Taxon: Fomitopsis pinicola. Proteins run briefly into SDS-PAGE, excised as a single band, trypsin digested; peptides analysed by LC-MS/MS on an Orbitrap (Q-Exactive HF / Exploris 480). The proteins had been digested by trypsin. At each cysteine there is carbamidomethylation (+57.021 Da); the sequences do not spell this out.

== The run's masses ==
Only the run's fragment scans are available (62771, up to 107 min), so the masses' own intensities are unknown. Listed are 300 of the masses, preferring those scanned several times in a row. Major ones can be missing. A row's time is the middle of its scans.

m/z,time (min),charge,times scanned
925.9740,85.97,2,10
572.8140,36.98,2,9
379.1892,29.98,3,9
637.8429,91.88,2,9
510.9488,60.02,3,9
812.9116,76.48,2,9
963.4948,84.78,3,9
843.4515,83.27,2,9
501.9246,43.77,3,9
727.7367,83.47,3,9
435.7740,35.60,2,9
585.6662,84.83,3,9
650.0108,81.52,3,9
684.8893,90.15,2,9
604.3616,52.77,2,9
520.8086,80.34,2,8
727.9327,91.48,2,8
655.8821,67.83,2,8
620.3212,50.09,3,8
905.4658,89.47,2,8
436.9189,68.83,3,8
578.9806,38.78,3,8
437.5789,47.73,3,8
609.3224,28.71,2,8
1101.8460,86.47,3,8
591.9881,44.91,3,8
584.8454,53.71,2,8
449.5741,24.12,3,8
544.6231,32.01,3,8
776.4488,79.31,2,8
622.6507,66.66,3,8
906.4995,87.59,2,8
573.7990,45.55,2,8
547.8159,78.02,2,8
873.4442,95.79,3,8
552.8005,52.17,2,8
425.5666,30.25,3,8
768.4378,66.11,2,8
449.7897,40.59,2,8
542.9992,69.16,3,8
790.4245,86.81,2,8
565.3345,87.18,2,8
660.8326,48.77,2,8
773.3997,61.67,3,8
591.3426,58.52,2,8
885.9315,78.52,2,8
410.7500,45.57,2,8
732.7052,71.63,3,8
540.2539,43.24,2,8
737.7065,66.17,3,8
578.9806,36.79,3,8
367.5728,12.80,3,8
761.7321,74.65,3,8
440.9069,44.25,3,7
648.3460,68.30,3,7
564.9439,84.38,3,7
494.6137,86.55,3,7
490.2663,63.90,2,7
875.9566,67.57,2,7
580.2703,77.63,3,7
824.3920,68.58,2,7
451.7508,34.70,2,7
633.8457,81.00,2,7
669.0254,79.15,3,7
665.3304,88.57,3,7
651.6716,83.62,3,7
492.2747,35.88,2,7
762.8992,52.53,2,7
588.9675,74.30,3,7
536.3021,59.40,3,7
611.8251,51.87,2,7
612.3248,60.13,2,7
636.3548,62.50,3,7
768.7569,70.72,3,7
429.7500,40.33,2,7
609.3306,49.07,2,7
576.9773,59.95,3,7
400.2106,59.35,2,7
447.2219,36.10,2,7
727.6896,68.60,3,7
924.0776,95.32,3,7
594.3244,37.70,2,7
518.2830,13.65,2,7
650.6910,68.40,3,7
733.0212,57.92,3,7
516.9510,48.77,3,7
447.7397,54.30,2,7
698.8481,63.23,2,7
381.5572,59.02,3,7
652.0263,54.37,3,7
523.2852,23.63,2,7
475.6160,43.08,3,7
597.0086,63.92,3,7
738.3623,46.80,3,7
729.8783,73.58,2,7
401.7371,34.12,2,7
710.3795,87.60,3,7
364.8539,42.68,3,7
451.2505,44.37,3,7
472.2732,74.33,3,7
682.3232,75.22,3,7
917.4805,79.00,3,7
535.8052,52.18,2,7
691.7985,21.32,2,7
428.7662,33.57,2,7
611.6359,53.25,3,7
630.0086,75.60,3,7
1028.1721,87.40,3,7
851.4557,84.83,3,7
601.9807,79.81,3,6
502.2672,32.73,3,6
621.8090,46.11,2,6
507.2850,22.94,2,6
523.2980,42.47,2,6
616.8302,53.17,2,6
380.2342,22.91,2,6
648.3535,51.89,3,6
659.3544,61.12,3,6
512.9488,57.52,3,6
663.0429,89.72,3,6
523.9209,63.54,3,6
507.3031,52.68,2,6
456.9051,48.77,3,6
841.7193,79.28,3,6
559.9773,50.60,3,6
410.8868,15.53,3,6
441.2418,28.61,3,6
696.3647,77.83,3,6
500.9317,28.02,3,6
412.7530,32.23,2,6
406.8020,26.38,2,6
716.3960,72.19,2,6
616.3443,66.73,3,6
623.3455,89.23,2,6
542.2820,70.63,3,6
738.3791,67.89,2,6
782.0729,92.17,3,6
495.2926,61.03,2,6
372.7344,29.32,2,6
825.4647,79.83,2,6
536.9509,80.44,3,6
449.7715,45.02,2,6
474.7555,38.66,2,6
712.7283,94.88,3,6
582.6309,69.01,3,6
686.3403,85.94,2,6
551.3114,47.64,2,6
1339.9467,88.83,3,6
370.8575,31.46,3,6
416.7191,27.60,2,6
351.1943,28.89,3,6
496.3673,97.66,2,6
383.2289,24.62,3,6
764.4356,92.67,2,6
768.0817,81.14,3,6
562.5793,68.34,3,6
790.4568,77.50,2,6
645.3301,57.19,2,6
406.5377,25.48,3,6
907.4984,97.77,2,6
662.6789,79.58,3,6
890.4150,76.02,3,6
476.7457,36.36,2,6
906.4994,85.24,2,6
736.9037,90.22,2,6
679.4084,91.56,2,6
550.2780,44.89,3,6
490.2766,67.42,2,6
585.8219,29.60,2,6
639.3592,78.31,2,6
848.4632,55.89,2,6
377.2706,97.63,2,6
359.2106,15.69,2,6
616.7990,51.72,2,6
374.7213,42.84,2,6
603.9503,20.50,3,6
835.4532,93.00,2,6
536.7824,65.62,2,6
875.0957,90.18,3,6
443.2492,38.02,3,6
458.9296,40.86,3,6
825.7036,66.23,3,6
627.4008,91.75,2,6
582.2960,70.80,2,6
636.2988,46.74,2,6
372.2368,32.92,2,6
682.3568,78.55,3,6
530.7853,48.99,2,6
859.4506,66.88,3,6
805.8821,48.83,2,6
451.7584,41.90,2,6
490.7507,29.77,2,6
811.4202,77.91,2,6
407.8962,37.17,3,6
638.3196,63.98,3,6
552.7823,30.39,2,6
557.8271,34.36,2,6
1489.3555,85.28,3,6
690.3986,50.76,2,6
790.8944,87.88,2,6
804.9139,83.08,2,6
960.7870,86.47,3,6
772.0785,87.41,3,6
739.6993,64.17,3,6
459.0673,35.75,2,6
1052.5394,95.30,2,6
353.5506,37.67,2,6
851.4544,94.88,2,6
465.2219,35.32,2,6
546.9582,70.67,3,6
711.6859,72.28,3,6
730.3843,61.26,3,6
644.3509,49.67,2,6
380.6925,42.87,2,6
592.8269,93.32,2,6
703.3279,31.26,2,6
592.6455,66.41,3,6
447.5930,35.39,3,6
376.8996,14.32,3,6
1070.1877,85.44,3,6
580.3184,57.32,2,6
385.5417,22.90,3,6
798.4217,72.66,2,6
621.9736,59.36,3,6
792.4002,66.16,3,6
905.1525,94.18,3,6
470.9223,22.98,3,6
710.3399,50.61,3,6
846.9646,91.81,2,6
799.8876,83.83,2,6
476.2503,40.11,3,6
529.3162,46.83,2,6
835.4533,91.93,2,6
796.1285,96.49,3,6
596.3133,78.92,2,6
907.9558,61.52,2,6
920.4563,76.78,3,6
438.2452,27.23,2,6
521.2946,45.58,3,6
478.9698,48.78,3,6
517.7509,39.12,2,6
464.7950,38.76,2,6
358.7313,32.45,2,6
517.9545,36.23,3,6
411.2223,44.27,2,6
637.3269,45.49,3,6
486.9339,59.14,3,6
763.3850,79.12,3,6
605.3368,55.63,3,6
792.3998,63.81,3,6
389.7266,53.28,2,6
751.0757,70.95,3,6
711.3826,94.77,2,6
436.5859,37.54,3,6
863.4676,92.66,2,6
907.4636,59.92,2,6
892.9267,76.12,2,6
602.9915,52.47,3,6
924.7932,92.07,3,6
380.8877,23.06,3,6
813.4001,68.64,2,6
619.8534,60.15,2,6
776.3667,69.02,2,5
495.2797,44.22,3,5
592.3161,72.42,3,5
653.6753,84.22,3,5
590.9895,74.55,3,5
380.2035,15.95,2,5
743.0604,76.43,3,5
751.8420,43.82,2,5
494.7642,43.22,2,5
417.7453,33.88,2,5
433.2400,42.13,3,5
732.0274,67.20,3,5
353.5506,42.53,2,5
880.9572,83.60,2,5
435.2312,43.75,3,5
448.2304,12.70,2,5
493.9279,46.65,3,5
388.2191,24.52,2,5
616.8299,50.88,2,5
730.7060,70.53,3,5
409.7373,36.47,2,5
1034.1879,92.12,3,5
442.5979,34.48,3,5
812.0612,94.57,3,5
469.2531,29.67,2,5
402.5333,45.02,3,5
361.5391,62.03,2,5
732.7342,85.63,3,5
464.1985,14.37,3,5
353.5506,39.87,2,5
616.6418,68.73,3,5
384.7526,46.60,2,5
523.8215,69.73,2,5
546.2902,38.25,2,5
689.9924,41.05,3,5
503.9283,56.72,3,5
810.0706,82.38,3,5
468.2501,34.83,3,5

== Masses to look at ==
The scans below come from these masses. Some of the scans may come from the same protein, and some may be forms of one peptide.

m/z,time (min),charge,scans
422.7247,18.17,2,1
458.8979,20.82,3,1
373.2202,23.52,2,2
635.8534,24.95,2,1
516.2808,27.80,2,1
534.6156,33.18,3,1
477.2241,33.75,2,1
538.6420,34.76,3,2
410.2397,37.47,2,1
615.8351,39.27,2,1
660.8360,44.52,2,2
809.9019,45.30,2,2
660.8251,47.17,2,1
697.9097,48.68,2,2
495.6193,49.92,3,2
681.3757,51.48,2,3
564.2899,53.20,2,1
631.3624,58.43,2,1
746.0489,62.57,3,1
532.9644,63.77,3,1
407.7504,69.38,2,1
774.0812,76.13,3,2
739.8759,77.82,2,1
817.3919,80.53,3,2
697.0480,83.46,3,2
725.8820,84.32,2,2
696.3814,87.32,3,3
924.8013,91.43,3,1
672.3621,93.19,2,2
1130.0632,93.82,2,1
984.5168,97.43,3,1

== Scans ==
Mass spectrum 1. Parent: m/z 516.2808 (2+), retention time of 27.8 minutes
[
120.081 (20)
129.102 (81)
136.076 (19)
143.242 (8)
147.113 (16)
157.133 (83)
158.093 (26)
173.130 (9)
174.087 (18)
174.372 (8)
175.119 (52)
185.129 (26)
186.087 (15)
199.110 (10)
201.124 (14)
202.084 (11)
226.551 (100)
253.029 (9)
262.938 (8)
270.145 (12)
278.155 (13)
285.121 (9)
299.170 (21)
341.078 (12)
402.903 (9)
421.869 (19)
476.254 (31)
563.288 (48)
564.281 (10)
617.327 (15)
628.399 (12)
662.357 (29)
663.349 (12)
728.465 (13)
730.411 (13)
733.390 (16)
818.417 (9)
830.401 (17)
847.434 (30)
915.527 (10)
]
Call: ALNAVSPTMK (very high, 99%)
Assigned peaks: 129.102 [y1-H2O] | 147.113 [y1] | 157.133 [a2] | 185.129 [b2] | 278.155 [y2] | 299.170 [b3] | 476.254 [y4] | 563.288 [y5] | 662.357 [y6] | 733.390 [y7] | 830.401 [y8-NH3] | 847.434 [y8]

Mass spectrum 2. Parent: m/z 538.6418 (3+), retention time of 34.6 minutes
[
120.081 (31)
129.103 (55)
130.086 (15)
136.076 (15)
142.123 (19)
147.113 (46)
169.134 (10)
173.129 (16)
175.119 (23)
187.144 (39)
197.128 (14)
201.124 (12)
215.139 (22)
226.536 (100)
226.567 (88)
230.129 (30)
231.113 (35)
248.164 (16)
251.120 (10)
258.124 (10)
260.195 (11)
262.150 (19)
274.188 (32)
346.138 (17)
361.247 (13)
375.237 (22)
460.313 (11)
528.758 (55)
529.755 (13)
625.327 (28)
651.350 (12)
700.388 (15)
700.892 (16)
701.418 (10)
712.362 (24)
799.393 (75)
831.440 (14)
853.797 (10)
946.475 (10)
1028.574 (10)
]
Call: ITVGSKEENPVVLTK (high, 90%)
Assigned peaks: 129.103 [y1-H2O] | 130.086 [y1-NH3] | 147.113 [y1] | 187.144 [a2] | 197.128 [b2-H2O] | 215.139 [b2] | 248.164 [y2] | 361.247 [y3] | 460.313 [y4] | 700.388 [y13++] | 700.892 [y13++ M+1] | 1028.574 [y9]

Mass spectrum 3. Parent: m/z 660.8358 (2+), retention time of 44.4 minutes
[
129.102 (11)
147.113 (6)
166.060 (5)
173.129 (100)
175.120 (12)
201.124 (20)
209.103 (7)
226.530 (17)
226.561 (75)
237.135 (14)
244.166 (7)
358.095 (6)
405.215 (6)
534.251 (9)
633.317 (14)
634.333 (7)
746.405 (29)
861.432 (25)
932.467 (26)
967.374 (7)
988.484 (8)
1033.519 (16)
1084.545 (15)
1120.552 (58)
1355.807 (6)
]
Call: SISTADLVETER (very high, 99%)
Assigned peaks: 173.129 [a2] | 175.120 [y1] | 201.124 [b2] | 405.215 [y3] | 534.251 [y4] | 633.317 [y5] | 746.405 [y6] | 861.432 [y7] | 932.467 [y8] | 1033.519 [y9] | 1120.552 [y10]

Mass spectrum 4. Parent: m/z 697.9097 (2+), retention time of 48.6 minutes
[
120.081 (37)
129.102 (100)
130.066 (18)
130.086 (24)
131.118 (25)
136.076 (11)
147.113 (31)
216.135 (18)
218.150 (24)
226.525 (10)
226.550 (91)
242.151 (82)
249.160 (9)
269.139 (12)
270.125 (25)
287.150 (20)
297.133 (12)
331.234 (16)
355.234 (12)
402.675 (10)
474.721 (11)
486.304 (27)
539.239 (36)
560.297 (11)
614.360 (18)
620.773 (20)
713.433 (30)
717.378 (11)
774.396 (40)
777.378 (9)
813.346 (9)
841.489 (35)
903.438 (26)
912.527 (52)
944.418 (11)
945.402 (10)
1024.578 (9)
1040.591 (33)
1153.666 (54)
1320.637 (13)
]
Call: LQLQAQVQPITR (very high, 99%)
Assigned peaks: 242.151 [b2] | 355.234 [b3] | 486.304 [y4] | 614.360 [y5] | 713.433 [y6] | 841.489 [y7] | 912.527 [y8] | 1040.591 [y9] | 1153.666 [y10]

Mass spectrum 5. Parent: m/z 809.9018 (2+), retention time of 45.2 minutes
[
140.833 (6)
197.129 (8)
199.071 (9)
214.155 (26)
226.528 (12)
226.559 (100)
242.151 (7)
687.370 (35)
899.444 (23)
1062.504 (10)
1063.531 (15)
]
Call: QISEVYPDPATAAEK (high, 90%)
Assigned peaks: 214.155 [a2] | 242.151 [b2] | 687.370 [y7] | 899.444 [y9] | 1062.504 [y10]

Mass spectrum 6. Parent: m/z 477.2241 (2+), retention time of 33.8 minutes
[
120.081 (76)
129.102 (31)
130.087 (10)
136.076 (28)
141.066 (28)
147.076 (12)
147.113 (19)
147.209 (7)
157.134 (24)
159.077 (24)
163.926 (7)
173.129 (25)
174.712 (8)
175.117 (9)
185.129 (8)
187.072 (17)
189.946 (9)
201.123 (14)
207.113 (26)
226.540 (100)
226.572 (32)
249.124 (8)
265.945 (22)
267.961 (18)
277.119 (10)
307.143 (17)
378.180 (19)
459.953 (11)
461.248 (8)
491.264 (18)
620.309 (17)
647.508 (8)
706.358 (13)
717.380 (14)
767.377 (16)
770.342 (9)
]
Call: ADFEIACK (very high, 99%)
Assigned peaks: 120.081 [imm. F] | 129.102 [y1-H2O] | 130.087 [y1-NH3] | 147.113 [y1] | 159.077 [a2] | 187.072 [b2] | 307.143 [y2] | 378.180 [y3] | 491.264 [y4] | 620.309 [y5] | 767.377 [y6]

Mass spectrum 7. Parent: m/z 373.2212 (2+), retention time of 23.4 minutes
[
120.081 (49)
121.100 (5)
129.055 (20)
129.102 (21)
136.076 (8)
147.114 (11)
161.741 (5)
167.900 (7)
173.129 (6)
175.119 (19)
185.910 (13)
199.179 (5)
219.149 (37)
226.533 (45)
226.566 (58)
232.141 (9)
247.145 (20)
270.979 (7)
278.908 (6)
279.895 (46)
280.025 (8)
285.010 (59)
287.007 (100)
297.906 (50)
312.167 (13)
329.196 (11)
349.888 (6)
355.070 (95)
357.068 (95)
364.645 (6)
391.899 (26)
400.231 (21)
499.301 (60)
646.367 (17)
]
Call: VFVAPGR (very high, 99%)
Assigned peaks: 120.081 [imm. F] | 175.119 [y1] | 219.149 [a2] | 232.141 [y2] | 247.145 [b2] | 312.167 [y3-NH3] | 329.196 [y3] | 400.231 [y4] | 499.301 [y5] | 646.367 [y6]

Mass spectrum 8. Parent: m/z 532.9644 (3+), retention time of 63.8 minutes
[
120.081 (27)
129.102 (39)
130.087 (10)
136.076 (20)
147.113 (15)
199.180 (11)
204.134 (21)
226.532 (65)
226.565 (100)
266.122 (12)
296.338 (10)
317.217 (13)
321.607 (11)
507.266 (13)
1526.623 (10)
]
Call: IAGHQLASEM(+15.99)LLLGK (high, 90%)
Assigned peaks: 129.102 [y1-H2O] | 130.087 [y1-NH3] | 147.113 [y1] | 204.134 [y2] | 317.217 [y3] | 507.266 [b5]

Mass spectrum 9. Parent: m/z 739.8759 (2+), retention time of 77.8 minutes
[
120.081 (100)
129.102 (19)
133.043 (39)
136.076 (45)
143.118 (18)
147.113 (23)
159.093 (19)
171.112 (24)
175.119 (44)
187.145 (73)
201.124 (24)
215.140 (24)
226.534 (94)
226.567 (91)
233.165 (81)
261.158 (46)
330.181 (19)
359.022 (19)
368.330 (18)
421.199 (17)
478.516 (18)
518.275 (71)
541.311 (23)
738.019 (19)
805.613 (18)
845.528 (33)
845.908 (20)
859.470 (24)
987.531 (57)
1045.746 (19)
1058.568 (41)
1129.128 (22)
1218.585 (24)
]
Call: IFCAGADLIAWNK (very high, 99%)
Assigned peaks: 120.081 [imm. F] | 129.102 [y1-H2O] | 133.043 [imm. C(cam)] | 147.113 [y1] | 159.093 [imm. W] | 233.165 [a2] | 261.158 [b2] | 518.275 [y4] | 859.470 [y7] | 987.531 [y9] | 1058.568 [y10]

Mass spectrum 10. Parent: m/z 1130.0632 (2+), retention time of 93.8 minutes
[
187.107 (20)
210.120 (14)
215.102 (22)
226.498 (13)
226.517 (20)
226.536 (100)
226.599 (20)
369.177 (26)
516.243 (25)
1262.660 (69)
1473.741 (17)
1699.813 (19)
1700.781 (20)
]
Call: DVATFVNSYPTLDVNYELAK (low, 60%)
Assigned peaks: 187.107 [a2] | 215.102 [b2] | 369.177 [b4-H2O] | 516.243 [b5-H2O] | 1262.660 [y11]

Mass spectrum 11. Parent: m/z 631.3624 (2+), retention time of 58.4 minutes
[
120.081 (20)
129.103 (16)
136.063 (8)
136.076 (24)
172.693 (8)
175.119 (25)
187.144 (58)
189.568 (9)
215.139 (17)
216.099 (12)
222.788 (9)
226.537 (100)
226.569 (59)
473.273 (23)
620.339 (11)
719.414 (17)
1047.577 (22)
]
Call: TINTLVFPAGTK (high, 90%)
Assigned peaks: 120.081 [imm. F] | 129.103 [y1-H2O] | 187.144 [a2] | 215.139 [b2] | 473.273 [y5] | 620.339 [y6] | 719.414 [y7] | 1047.577 [y10]

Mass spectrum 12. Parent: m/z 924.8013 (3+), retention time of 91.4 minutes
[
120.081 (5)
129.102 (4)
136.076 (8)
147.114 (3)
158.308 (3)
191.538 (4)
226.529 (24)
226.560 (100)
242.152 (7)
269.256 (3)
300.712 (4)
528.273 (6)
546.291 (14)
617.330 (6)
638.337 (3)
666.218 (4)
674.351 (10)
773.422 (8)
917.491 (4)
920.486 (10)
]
Call: IQTQVFQALYTTDENVFVGAPTGSGK isolated at M+1 (high, 90%)
Assigned peaks: 120.081 [imm. F] | 129.102 [y1-H2O] | 136.076 [imm. Y] | 147.114 [y1] | 242.152 [b2] | 546.291 [y6] | 617.330 [y7] | 674.351 [y8] | 773.422 [y9] | 920.486 [y10]

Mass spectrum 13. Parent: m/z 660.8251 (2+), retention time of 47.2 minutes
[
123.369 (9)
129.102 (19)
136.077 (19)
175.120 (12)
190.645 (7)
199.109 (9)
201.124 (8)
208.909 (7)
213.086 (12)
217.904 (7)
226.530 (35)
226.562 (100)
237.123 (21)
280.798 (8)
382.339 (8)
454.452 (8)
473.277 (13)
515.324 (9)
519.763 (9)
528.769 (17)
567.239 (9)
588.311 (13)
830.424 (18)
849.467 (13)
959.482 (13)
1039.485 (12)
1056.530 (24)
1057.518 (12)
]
Call: YTPEELDGLQR (very high, 99%)
Assigned peaks: 136.077 [imm. Y] | 175.120 [y1] | 237.123 [a2] | 473.277 [y4] | 519.763 [y9-H2O++] | 528.769 [y9++] | 588.311 [y5] | 830.424 [y7] | 959.482 [y8] | 1039.485 [y9-NH3] | 1056.530 [y9]

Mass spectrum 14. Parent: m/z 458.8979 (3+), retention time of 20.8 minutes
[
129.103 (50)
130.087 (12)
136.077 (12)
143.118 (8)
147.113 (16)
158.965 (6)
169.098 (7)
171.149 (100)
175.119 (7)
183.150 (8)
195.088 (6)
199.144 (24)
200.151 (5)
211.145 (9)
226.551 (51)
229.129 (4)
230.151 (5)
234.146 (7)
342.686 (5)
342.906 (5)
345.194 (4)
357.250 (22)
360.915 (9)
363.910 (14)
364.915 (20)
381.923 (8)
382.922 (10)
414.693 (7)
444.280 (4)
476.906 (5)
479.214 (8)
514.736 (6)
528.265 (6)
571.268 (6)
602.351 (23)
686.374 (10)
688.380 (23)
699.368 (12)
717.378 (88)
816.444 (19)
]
Call: HGIGYYHEALSK (high, 90%)
Assigned peaks: 129.103 [y1-H2O] | 130.087 [y1-NH3] | 136.077 [imm. Y] | 147.113 [y1] | 195.088 [b2] | 234.146 [y2] | 342.686 [y6++] | 414.693 [b7++] | 479.214 [b8++] | 514.736 [b9++] | 528.265 [b5] | 571.268 [b10++]
Further peaks fit a co-eluting peptide: VVDTGSPIK (2+, m/z 458.26): 199.144 [b2] | 357.250 [y3] | 444.280 [y4] | 602.351 [y6] | 717.378 [y7] | 816.444 [y8]

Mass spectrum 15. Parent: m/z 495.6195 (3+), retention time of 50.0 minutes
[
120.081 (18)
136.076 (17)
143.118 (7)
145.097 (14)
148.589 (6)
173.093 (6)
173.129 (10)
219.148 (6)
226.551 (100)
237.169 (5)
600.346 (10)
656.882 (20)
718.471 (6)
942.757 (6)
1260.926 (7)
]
Call: TALETLERPISVR (low, 60%)
Assigned peaks: 145.097 [a2] | 173.093 [b2] | 600.346 [y10++] | 656.882 [y11++]

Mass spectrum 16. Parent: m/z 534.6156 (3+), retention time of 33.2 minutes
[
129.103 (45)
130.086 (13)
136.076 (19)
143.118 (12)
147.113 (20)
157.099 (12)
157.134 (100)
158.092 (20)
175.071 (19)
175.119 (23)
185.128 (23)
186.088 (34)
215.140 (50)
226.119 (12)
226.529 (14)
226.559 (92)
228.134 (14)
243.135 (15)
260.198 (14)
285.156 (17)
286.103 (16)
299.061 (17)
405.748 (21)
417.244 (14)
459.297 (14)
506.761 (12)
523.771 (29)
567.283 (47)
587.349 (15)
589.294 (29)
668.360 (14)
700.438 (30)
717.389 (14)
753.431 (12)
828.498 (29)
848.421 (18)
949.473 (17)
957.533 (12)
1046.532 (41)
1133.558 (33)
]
Relative to scan 1, this peptide measures about 570.28 Da heavier. Shared peaks include scan 1's b2. Shifted by that mass: scan 1's y1 to 717.389 (y6 here), y2 to 848.421 (y7 here), y4 to 1046.532 (y9 here), y5 to 1133.558 (y10 here).
Call: ALNAVSPTMKGDIER (very high, 99%)
Assigned peaks: 157.134 [a2] | 158.092 [y1-NH3] | 175.119 [y1] | 185.128 [b2] | 186.088 [NA internal] | 215.140 [IE-CO internal] | 228.134 [LN internal] | 243.135 [IE internal] | 285.156 [NAV internal] | 417.244 [y3] | 523.771 [y9++] | 567.283 [y10++] | 589.294 [y5] | 717.389 [y6] | 848.421 [y7] | 949.473 [y8] | 1046.532 [y9] | 1133.558 [y10]

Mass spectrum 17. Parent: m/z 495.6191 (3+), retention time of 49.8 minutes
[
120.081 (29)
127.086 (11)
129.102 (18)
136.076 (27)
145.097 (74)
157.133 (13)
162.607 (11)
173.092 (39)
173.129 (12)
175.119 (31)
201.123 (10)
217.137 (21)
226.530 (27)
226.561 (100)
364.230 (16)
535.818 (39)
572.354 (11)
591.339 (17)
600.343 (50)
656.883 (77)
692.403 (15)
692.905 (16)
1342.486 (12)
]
Call: TALETLERPISVR (very high, 99%)
Assigned peaks: 145.097 [a2] | 173.092 [b2] | 173.129 [IS-CO internal] | 175.119 [y1] | 201.123 [IS internal] | 364.230 [y6++] | 535.818 [y9++] | 591.339 [y10-H2O++] | 600.343 [y10++] | 656.883 [y11++] | 692.403 [y12++] | 692.905 [y12++ M+1]

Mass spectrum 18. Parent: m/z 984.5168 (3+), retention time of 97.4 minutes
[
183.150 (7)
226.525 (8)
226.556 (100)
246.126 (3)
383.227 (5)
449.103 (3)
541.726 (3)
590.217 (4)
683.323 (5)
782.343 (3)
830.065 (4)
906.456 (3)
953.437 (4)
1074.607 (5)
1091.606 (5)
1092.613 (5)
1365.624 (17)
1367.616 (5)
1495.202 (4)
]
Call: QKPLAPDELVPITALPEWAQQGFSGMK (low, 60%)
Assigned peaks: 683.323 [y12++] | 953.437 [y9] | 1091.606 [b10] | 1092.613 [b10 M+1] | 1365.624 [y12]

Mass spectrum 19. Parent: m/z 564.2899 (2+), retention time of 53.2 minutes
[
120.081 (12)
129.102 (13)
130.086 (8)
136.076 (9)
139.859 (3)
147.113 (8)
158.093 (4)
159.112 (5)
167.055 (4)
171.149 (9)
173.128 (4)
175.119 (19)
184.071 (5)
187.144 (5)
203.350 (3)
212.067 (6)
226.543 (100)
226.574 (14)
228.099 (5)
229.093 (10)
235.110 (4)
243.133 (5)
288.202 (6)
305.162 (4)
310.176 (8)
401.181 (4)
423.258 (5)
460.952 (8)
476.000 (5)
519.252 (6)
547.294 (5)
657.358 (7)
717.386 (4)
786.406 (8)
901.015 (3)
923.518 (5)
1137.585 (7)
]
Call: NNLEAYLYK (very high, 99%)
Assigned peaks: 129.102 [y1-H2O] | 130.086 [y1-NH3] | 136.076 [imm. Y] | 147.113 [y1] | 212.067 [b2-NH3] | 229.093 [b2] | 310.176 [y2] | 423.258 [y3] | 657.358 [y5] | 786.406 [y6]

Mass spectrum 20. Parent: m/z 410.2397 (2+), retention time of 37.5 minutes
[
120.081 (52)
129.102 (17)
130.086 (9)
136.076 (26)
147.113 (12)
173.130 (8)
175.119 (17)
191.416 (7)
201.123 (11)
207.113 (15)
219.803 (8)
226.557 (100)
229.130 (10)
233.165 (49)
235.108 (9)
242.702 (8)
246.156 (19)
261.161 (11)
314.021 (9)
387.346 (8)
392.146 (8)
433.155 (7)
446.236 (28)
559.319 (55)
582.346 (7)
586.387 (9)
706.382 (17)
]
Call: LFIAEAR (very high, 98%)
Assigned peaks: 120.081 [imm. F] | 175.119 [y1] | 229.130 [y2-NH3] | 233.165 [a2] | 246.156 [y2] | 261.161 [b2] | 446.236 [y4] | 559.319 [y5] | 706.382 [y6]

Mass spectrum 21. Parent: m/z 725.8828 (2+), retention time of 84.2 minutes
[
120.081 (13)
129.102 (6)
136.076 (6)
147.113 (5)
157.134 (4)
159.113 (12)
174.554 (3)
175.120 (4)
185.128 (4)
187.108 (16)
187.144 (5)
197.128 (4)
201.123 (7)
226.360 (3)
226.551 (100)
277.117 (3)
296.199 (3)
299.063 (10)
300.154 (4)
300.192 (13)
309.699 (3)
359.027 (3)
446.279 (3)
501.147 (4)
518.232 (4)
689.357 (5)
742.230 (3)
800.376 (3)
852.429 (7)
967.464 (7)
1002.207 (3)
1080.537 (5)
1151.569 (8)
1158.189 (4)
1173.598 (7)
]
Call: SVLAIDYGADWIK (very high, 99%)
Assigned peaks: 129.102 [y1-H2O] | 136.076 [imm. Y] | 147.113 [y1] | 159.113 [a2] | 187.108 [b2] | 300.154 [AID internal] | 300.192 [b3] | 446.279 [y3] | 689.357 [y6] | 852.429 [y7] | 967.464 [y8] | 1080.537 [y9] | 1151.569 [y10]

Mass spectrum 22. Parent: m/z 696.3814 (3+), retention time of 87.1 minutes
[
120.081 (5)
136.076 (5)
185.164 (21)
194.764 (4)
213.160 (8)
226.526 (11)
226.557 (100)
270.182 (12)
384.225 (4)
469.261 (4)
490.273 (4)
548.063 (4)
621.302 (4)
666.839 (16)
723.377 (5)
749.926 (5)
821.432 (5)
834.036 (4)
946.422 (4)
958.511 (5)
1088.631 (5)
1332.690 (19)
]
Call: LVGLSATLPNYHDVATFLR (high, 90%)
Assigned peaks: 120.081 [imm. F] | 136.076 [imm. Y] | 185.164 [a2] | 213.160 [b2] | 270.182 [b3] | 666.839 [y11++] | 723.377 [y12++] | 958.511 [y8]

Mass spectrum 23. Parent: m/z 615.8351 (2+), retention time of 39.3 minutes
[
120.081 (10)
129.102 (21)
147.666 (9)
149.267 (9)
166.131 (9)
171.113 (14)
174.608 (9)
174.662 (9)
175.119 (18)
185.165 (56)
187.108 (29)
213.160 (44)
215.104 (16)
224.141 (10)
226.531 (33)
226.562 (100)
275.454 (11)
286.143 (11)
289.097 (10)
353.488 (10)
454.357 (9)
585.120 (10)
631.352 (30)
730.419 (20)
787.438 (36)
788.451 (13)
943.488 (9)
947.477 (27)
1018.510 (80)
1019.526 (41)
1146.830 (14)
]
Call: IVACGVSLANAR (very high, 99%)
Assigned peaks: 171.113 [VA internal] | 175.119 [y1] | 185.165 [a2] | 187.108 [VS internal] | 213.160 [b2] | 289.097 [ACG internal] | 631.352 [y6] | 730.419 [y7] | 787.438 [y8] | 947.477 [y9] | 1018.510 [y10]

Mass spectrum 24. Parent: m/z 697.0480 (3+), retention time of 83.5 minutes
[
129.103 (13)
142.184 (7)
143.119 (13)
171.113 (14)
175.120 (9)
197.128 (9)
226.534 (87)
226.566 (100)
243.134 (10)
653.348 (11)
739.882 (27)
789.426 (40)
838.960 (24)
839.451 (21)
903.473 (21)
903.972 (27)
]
Call: GLLEVVSSSAEFESIPIRR (high, 90%)
Assigned peaks: 143.119 [a2] | 171.113 [b2] | 175.120 [y1] | 739.882 [y13++] | 789.426 [y14++] | 838.960 [y15++] | 903.473 [y16++] | 903.972 [y16++ M+1]

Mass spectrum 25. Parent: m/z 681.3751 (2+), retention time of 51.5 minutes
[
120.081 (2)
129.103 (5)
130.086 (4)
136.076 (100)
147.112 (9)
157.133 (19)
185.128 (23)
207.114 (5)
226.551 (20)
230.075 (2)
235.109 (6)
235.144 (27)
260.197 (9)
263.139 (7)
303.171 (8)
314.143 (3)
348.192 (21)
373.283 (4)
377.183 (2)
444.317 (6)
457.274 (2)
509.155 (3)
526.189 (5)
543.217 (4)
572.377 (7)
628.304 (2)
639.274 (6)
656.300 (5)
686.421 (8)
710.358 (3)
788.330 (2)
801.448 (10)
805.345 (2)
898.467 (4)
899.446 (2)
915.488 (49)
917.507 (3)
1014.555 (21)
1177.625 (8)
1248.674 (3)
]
Call: LAYVNDNGAAIIK (very high, 99%)
Assigned peaks: 129.103 [y1-H2O] | 130.086 [y1-NH3] | 136.076 [imm. Y] | 147.112 [y1] | 157.133 [a2] | 185.128 [b2] | 207.114 [AY-CO internal] | 230.075 [ND internal] | 235.109 [AY internal] | 235.144 [YV-CO internal] | 260.197 [y2] | 263.139 [YV internal] | 314.143 [NGAA internal] | 348.192 [b3] | 373.283 [y3] | 377.183 [YVN internal] | 444.317 [y4] | 572.377 [y6] | 686.421 [y7] | 801.448 [y8] | 898.467 [y9-NH3] | 915.488 [y9] | 1014.555 [y10] | 1177.625 [y11] | 1248.674 [y12]

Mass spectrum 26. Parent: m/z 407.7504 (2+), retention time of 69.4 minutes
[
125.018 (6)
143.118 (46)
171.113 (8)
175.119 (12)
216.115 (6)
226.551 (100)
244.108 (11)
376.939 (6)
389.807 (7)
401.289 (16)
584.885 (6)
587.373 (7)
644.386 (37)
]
Call: GLGWILR (very high, 98%)
Assigned peaks: 143.118 [a2] | 171.113 [b2] | 175.119 [y1] | 216.115 [GW-CO internal] | 244.108 [GW internal] | 401.289 [y3] | 587.373 [y4] | 644.386 [y5]

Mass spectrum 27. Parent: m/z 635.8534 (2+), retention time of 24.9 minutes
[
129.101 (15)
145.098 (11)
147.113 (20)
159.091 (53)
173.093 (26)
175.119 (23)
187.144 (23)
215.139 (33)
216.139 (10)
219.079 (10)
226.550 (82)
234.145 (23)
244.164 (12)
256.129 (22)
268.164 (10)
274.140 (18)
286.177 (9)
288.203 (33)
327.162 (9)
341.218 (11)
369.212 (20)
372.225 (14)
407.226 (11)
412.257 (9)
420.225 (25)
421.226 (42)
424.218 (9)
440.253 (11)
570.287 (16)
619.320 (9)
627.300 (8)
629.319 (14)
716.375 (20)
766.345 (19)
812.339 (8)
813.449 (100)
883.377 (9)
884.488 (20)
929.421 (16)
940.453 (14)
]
Call: TATLAPGSTVQPK (very high, 99%)
Assigned peaks: 129.101 [y1-H2O] | 145.098 [a2] | 147.113 [y1] | 173.093 [b2] | 244.164 [y2] | 256.129 [b3-H2O] | 268.164 [ATL-H2O internal] | 274.140 [b3] | 286.177 [ATL internal] | 369.212 [b4-H2O] | 372.225 [y3] | 407.226 [y8++] | 440.253 [b5-H2O] | 570.287 [PGSTVQ internal] | 813.449 [y8] | 884.488 [y9]

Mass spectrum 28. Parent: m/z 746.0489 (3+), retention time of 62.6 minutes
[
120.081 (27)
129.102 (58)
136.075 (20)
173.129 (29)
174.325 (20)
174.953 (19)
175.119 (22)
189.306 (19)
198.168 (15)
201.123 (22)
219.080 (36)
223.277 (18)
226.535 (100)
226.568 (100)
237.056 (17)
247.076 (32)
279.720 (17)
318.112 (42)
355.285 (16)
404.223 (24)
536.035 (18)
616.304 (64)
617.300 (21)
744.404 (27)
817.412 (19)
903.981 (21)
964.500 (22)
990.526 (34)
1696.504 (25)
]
Call: DMAIDKETITQFVKPDGATR (high, 90%)
Assigned peaks: 120.081 [imm. F] | 175.119 [y1] | 219.080 [a2] | 247.076 [b2] | 318.112 [b3] | 404.223 [y4] | 616.304 [y6] | 744.404 [y7] | 990.526 [y9]

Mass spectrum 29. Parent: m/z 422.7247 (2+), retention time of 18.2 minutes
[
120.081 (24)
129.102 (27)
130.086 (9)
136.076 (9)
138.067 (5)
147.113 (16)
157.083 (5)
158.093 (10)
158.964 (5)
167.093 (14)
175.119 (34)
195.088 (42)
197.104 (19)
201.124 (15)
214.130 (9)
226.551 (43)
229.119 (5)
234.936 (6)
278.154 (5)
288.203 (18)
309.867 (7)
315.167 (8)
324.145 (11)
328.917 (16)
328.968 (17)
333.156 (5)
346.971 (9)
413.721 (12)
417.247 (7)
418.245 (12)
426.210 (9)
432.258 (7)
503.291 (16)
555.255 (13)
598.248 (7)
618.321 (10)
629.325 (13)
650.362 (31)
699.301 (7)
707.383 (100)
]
Call: HGFAGISR (very high, 99%)
Assigned peaks: 120.081 [imm. F] | 158.093 [y1-NH3] | 167.093 [a2] | 175.119 [y1] | 195.088 [b2] | 201.124 [IS internal] | 324.145 [b3-H2O] | 333.156 [GFAG internal] | 413.721 [precursor-H2O++] | 432.258 [y4] | 503.291 [y5] | 650.362 [y6] | 707.383 [y7]

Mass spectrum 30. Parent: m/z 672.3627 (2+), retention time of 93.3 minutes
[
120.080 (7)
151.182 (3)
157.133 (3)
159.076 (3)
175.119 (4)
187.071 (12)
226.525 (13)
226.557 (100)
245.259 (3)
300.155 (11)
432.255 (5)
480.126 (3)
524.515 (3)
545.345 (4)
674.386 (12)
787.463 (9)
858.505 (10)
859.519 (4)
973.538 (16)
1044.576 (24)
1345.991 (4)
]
Call: DAIADAIELSGLR (very high, 99%)
Assigned peaks: 159.076 [a2] | 175.119 [y1] | 187.071 [b2] | 300.155 [b3] | 432.255 [y4] | 545.345 [y5] | 674.386 [y6] | 787.463 [y7] | 858.505 [y8] | 973.538 [y9] | 1044.576 [y10]

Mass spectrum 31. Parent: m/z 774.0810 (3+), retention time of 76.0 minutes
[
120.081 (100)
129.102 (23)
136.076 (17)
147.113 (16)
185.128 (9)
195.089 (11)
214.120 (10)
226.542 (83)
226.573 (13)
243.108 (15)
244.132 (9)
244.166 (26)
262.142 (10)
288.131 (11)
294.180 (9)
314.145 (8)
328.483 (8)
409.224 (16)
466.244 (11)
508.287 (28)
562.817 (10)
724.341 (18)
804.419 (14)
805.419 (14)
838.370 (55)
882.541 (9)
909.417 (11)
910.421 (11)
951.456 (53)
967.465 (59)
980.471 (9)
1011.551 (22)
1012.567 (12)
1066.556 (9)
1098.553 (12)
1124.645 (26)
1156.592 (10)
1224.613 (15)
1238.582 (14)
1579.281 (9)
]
Call: IAQNVNADEAAVLGAALHGASLSK (low, 60%)
Assigned peaks: 129.102 [y1-H2O] | 147.113 [y1] | 185.128 [b2] | 409.224 [b4-H2O] | 508.287 [b5-H2O] | 562.817 [y12++] | 805.419 [y17++] | 1011.551 [y11] | 1124.645 [y12]

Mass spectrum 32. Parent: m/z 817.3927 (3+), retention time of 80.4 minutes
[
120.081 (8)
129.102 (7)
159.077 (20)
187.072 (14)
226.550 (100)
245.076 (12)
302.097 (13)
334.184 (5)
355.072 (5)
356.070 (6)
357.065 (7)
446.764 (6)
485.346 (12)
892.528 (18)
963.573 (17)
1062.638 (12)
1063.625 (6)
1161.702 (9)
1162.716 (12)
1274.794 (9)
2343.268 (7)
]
Call: DADEEAEGDDEIVVAPFYPLKK (high, 90%)
Assigned peaks: 120.081 [imm. F] | 129.102 [y1-H2O] | 159.077 [a2] | 187.072 [b2] | 245.076 [DE internal] | 302.097 [b3] | 446.764 [y7++] | 485.346 [y4] | 892.528 [y7] | 963.573 [y8] | 1062.638 [y9] | 1161.702 [y10] | 1274.794 [y11]

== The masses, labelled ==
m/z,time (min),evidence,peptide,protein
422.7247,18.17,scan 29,HGFAGISR,ClpP/crotonase (S8FQA6)
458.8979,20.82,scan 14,HGIGYYHEALSK,RNA helicase (S8EL22)
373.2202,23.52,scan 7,VFVAPGR,histidinol-phosphate transaminase (S8F700)
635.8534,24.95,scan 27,TATLAPGSTVQPK,RNA helicase (S8EL22)
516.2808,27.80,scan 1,ALNAVSPTMK,ClpP/crotonase (S8FQA6)
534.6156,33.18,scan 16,ALNAVSPTMKGDIER,ClpP/crotonase (S8FQA6)
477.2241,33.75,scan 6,ADFEIACK,Actin-like ATPase domain-containing protein (S8E252)
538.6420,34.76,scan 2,ITVGSKEENPVVLTK,histidinol-phosphate transaminase (S8F700)
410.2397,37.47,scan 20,LFIAEAR,Actin-like ATPase domain-containing protein (S8E252)
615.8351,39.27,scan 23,IVACGVSLANAR,RNA helicase (S8EL22)
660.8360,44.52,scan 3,SISTADLVETER,Actin-like ATPase domain-containing protein (S8E252)
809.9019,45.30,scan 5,QISEVYPDPATAAEK,RNA helicase (S8EL22)
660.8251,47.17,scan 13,YTPEELDGLQR,Actin-like ATPase domain-containing protein (S8E252)
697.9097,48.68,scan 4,LQLQAQVQPITR,RNA helicase (S8EL22)
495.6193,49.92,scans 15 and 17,TALETLERPISVR,Actin-like ATPase domain-containing protein (S8E252)
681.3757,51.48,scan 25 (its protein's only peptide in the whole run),LAYVNDNGAAIIK,GH16 domain-containing protein (S8ECG5) (rests on one peptide)
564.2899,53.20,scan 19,NNLEAYLYK,Actin-like ATPase domain-containing protein (S8E252)
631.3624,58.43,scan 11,TINTLVFPAGTK,Actin-like ATPase domain-containing protein (S8E252)
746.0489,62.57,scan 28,DMAIDKETITQFVKPDGATR,RNA helicase (S8EL22)
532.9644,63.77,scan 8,IAGHQLASEM(+15.99)LLLGK,ClpP/crotonase (S8FQA6)
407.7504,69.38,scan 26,GLGWILR,RNA helicase (S8EL22)
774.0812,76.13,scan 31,IAQNVNADEAAVLGAALHGASLSK (uncertain),"Actin-like ATPase domain-containing protein (S8E252), if the peptide is right"
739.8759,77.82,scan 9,IFCAGADLIAWNK,ClpP/crotonase (S8FQA6)
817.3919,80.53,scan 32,DADEEAEGDDEIVVAPFYPLKK,RNA helicase (S8EL22)
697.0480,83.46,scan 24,GLLEVVSSSAEFESIPIRR,RNA helicase (S8EL22)
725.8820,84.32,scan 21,SVLAIDYGADWIK,Actin-like ATPase domain-containing protein (S8E252)
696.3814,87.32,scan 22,LVGLSATLPNYHDVATFLR,RNA helicase (S8EL22)
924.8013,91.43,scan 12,IQTQVFQALYTTDENVFVGAPTGSGK isolated at M+1,RNA helicase (S8EL22)
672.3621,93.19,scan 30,DAIADAIELSGLR,Actin-like ATPase domain-containing protein (S8E252)
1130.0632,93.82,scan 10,DVATFVNSYPTLDVNYELAK (uncertain),"RNA helicase (S8EL22), if the peptide is right"
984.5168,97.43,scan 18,QKPLAPDELVPITALPEWAQQGFSGMK (uncertain),"RNA helicase (S8EL22), if the peptide is right"

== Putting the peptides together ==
- Scans 1, 8, 9, 16 and 29: 5 peptides of ClpP/crotonase (FOMPIDRAFT_1142360, S8FQA6, Fomitopsis schrenkii). These scans cover residues 10-24, 46-58, 77-84 and 144-158 of its 259 residues.
- Scans 2 and 7: 2 peptides of histidinol-phosphate transaminase (FOMPIDRAFT_1031985, S8F700, Fomitopsis schrenkii). These scans cover residues 127-133 and 398-412 of its 420 residues.
- Scans 3, 6, 11, 13, 17, 19, 20, 21 and 30: 9 peptides of Actin-like ATPase domain-containing protein (FOMPIDRAFT_1024442, S8E252, Fomitopsis schrenkii). These scans cover residues 26-38, 110-121, 176-188, 334-341, 453-464, 643-651, 705-717, 740-746 and 762-772 of its 873 residues. Scans 15 and 31 may belong here too.
- Scans 4, 5, 12, 14, 22, 23, 24, 26, 27, 28 and 32: 11 peptides of RNA helicase (FOMPIDRAFT_1045103, S8EL22, Fomitopsis schrenkii). These scans cover residues 294-308, 376-382, 410-422, 664-682, 756-775, 1200-1211, 1347-1372, 1504-1515, 1632-1643, 1862-1880 and 2060-2081 of its 2165 residues. Scans 10 and 18 may belong here too.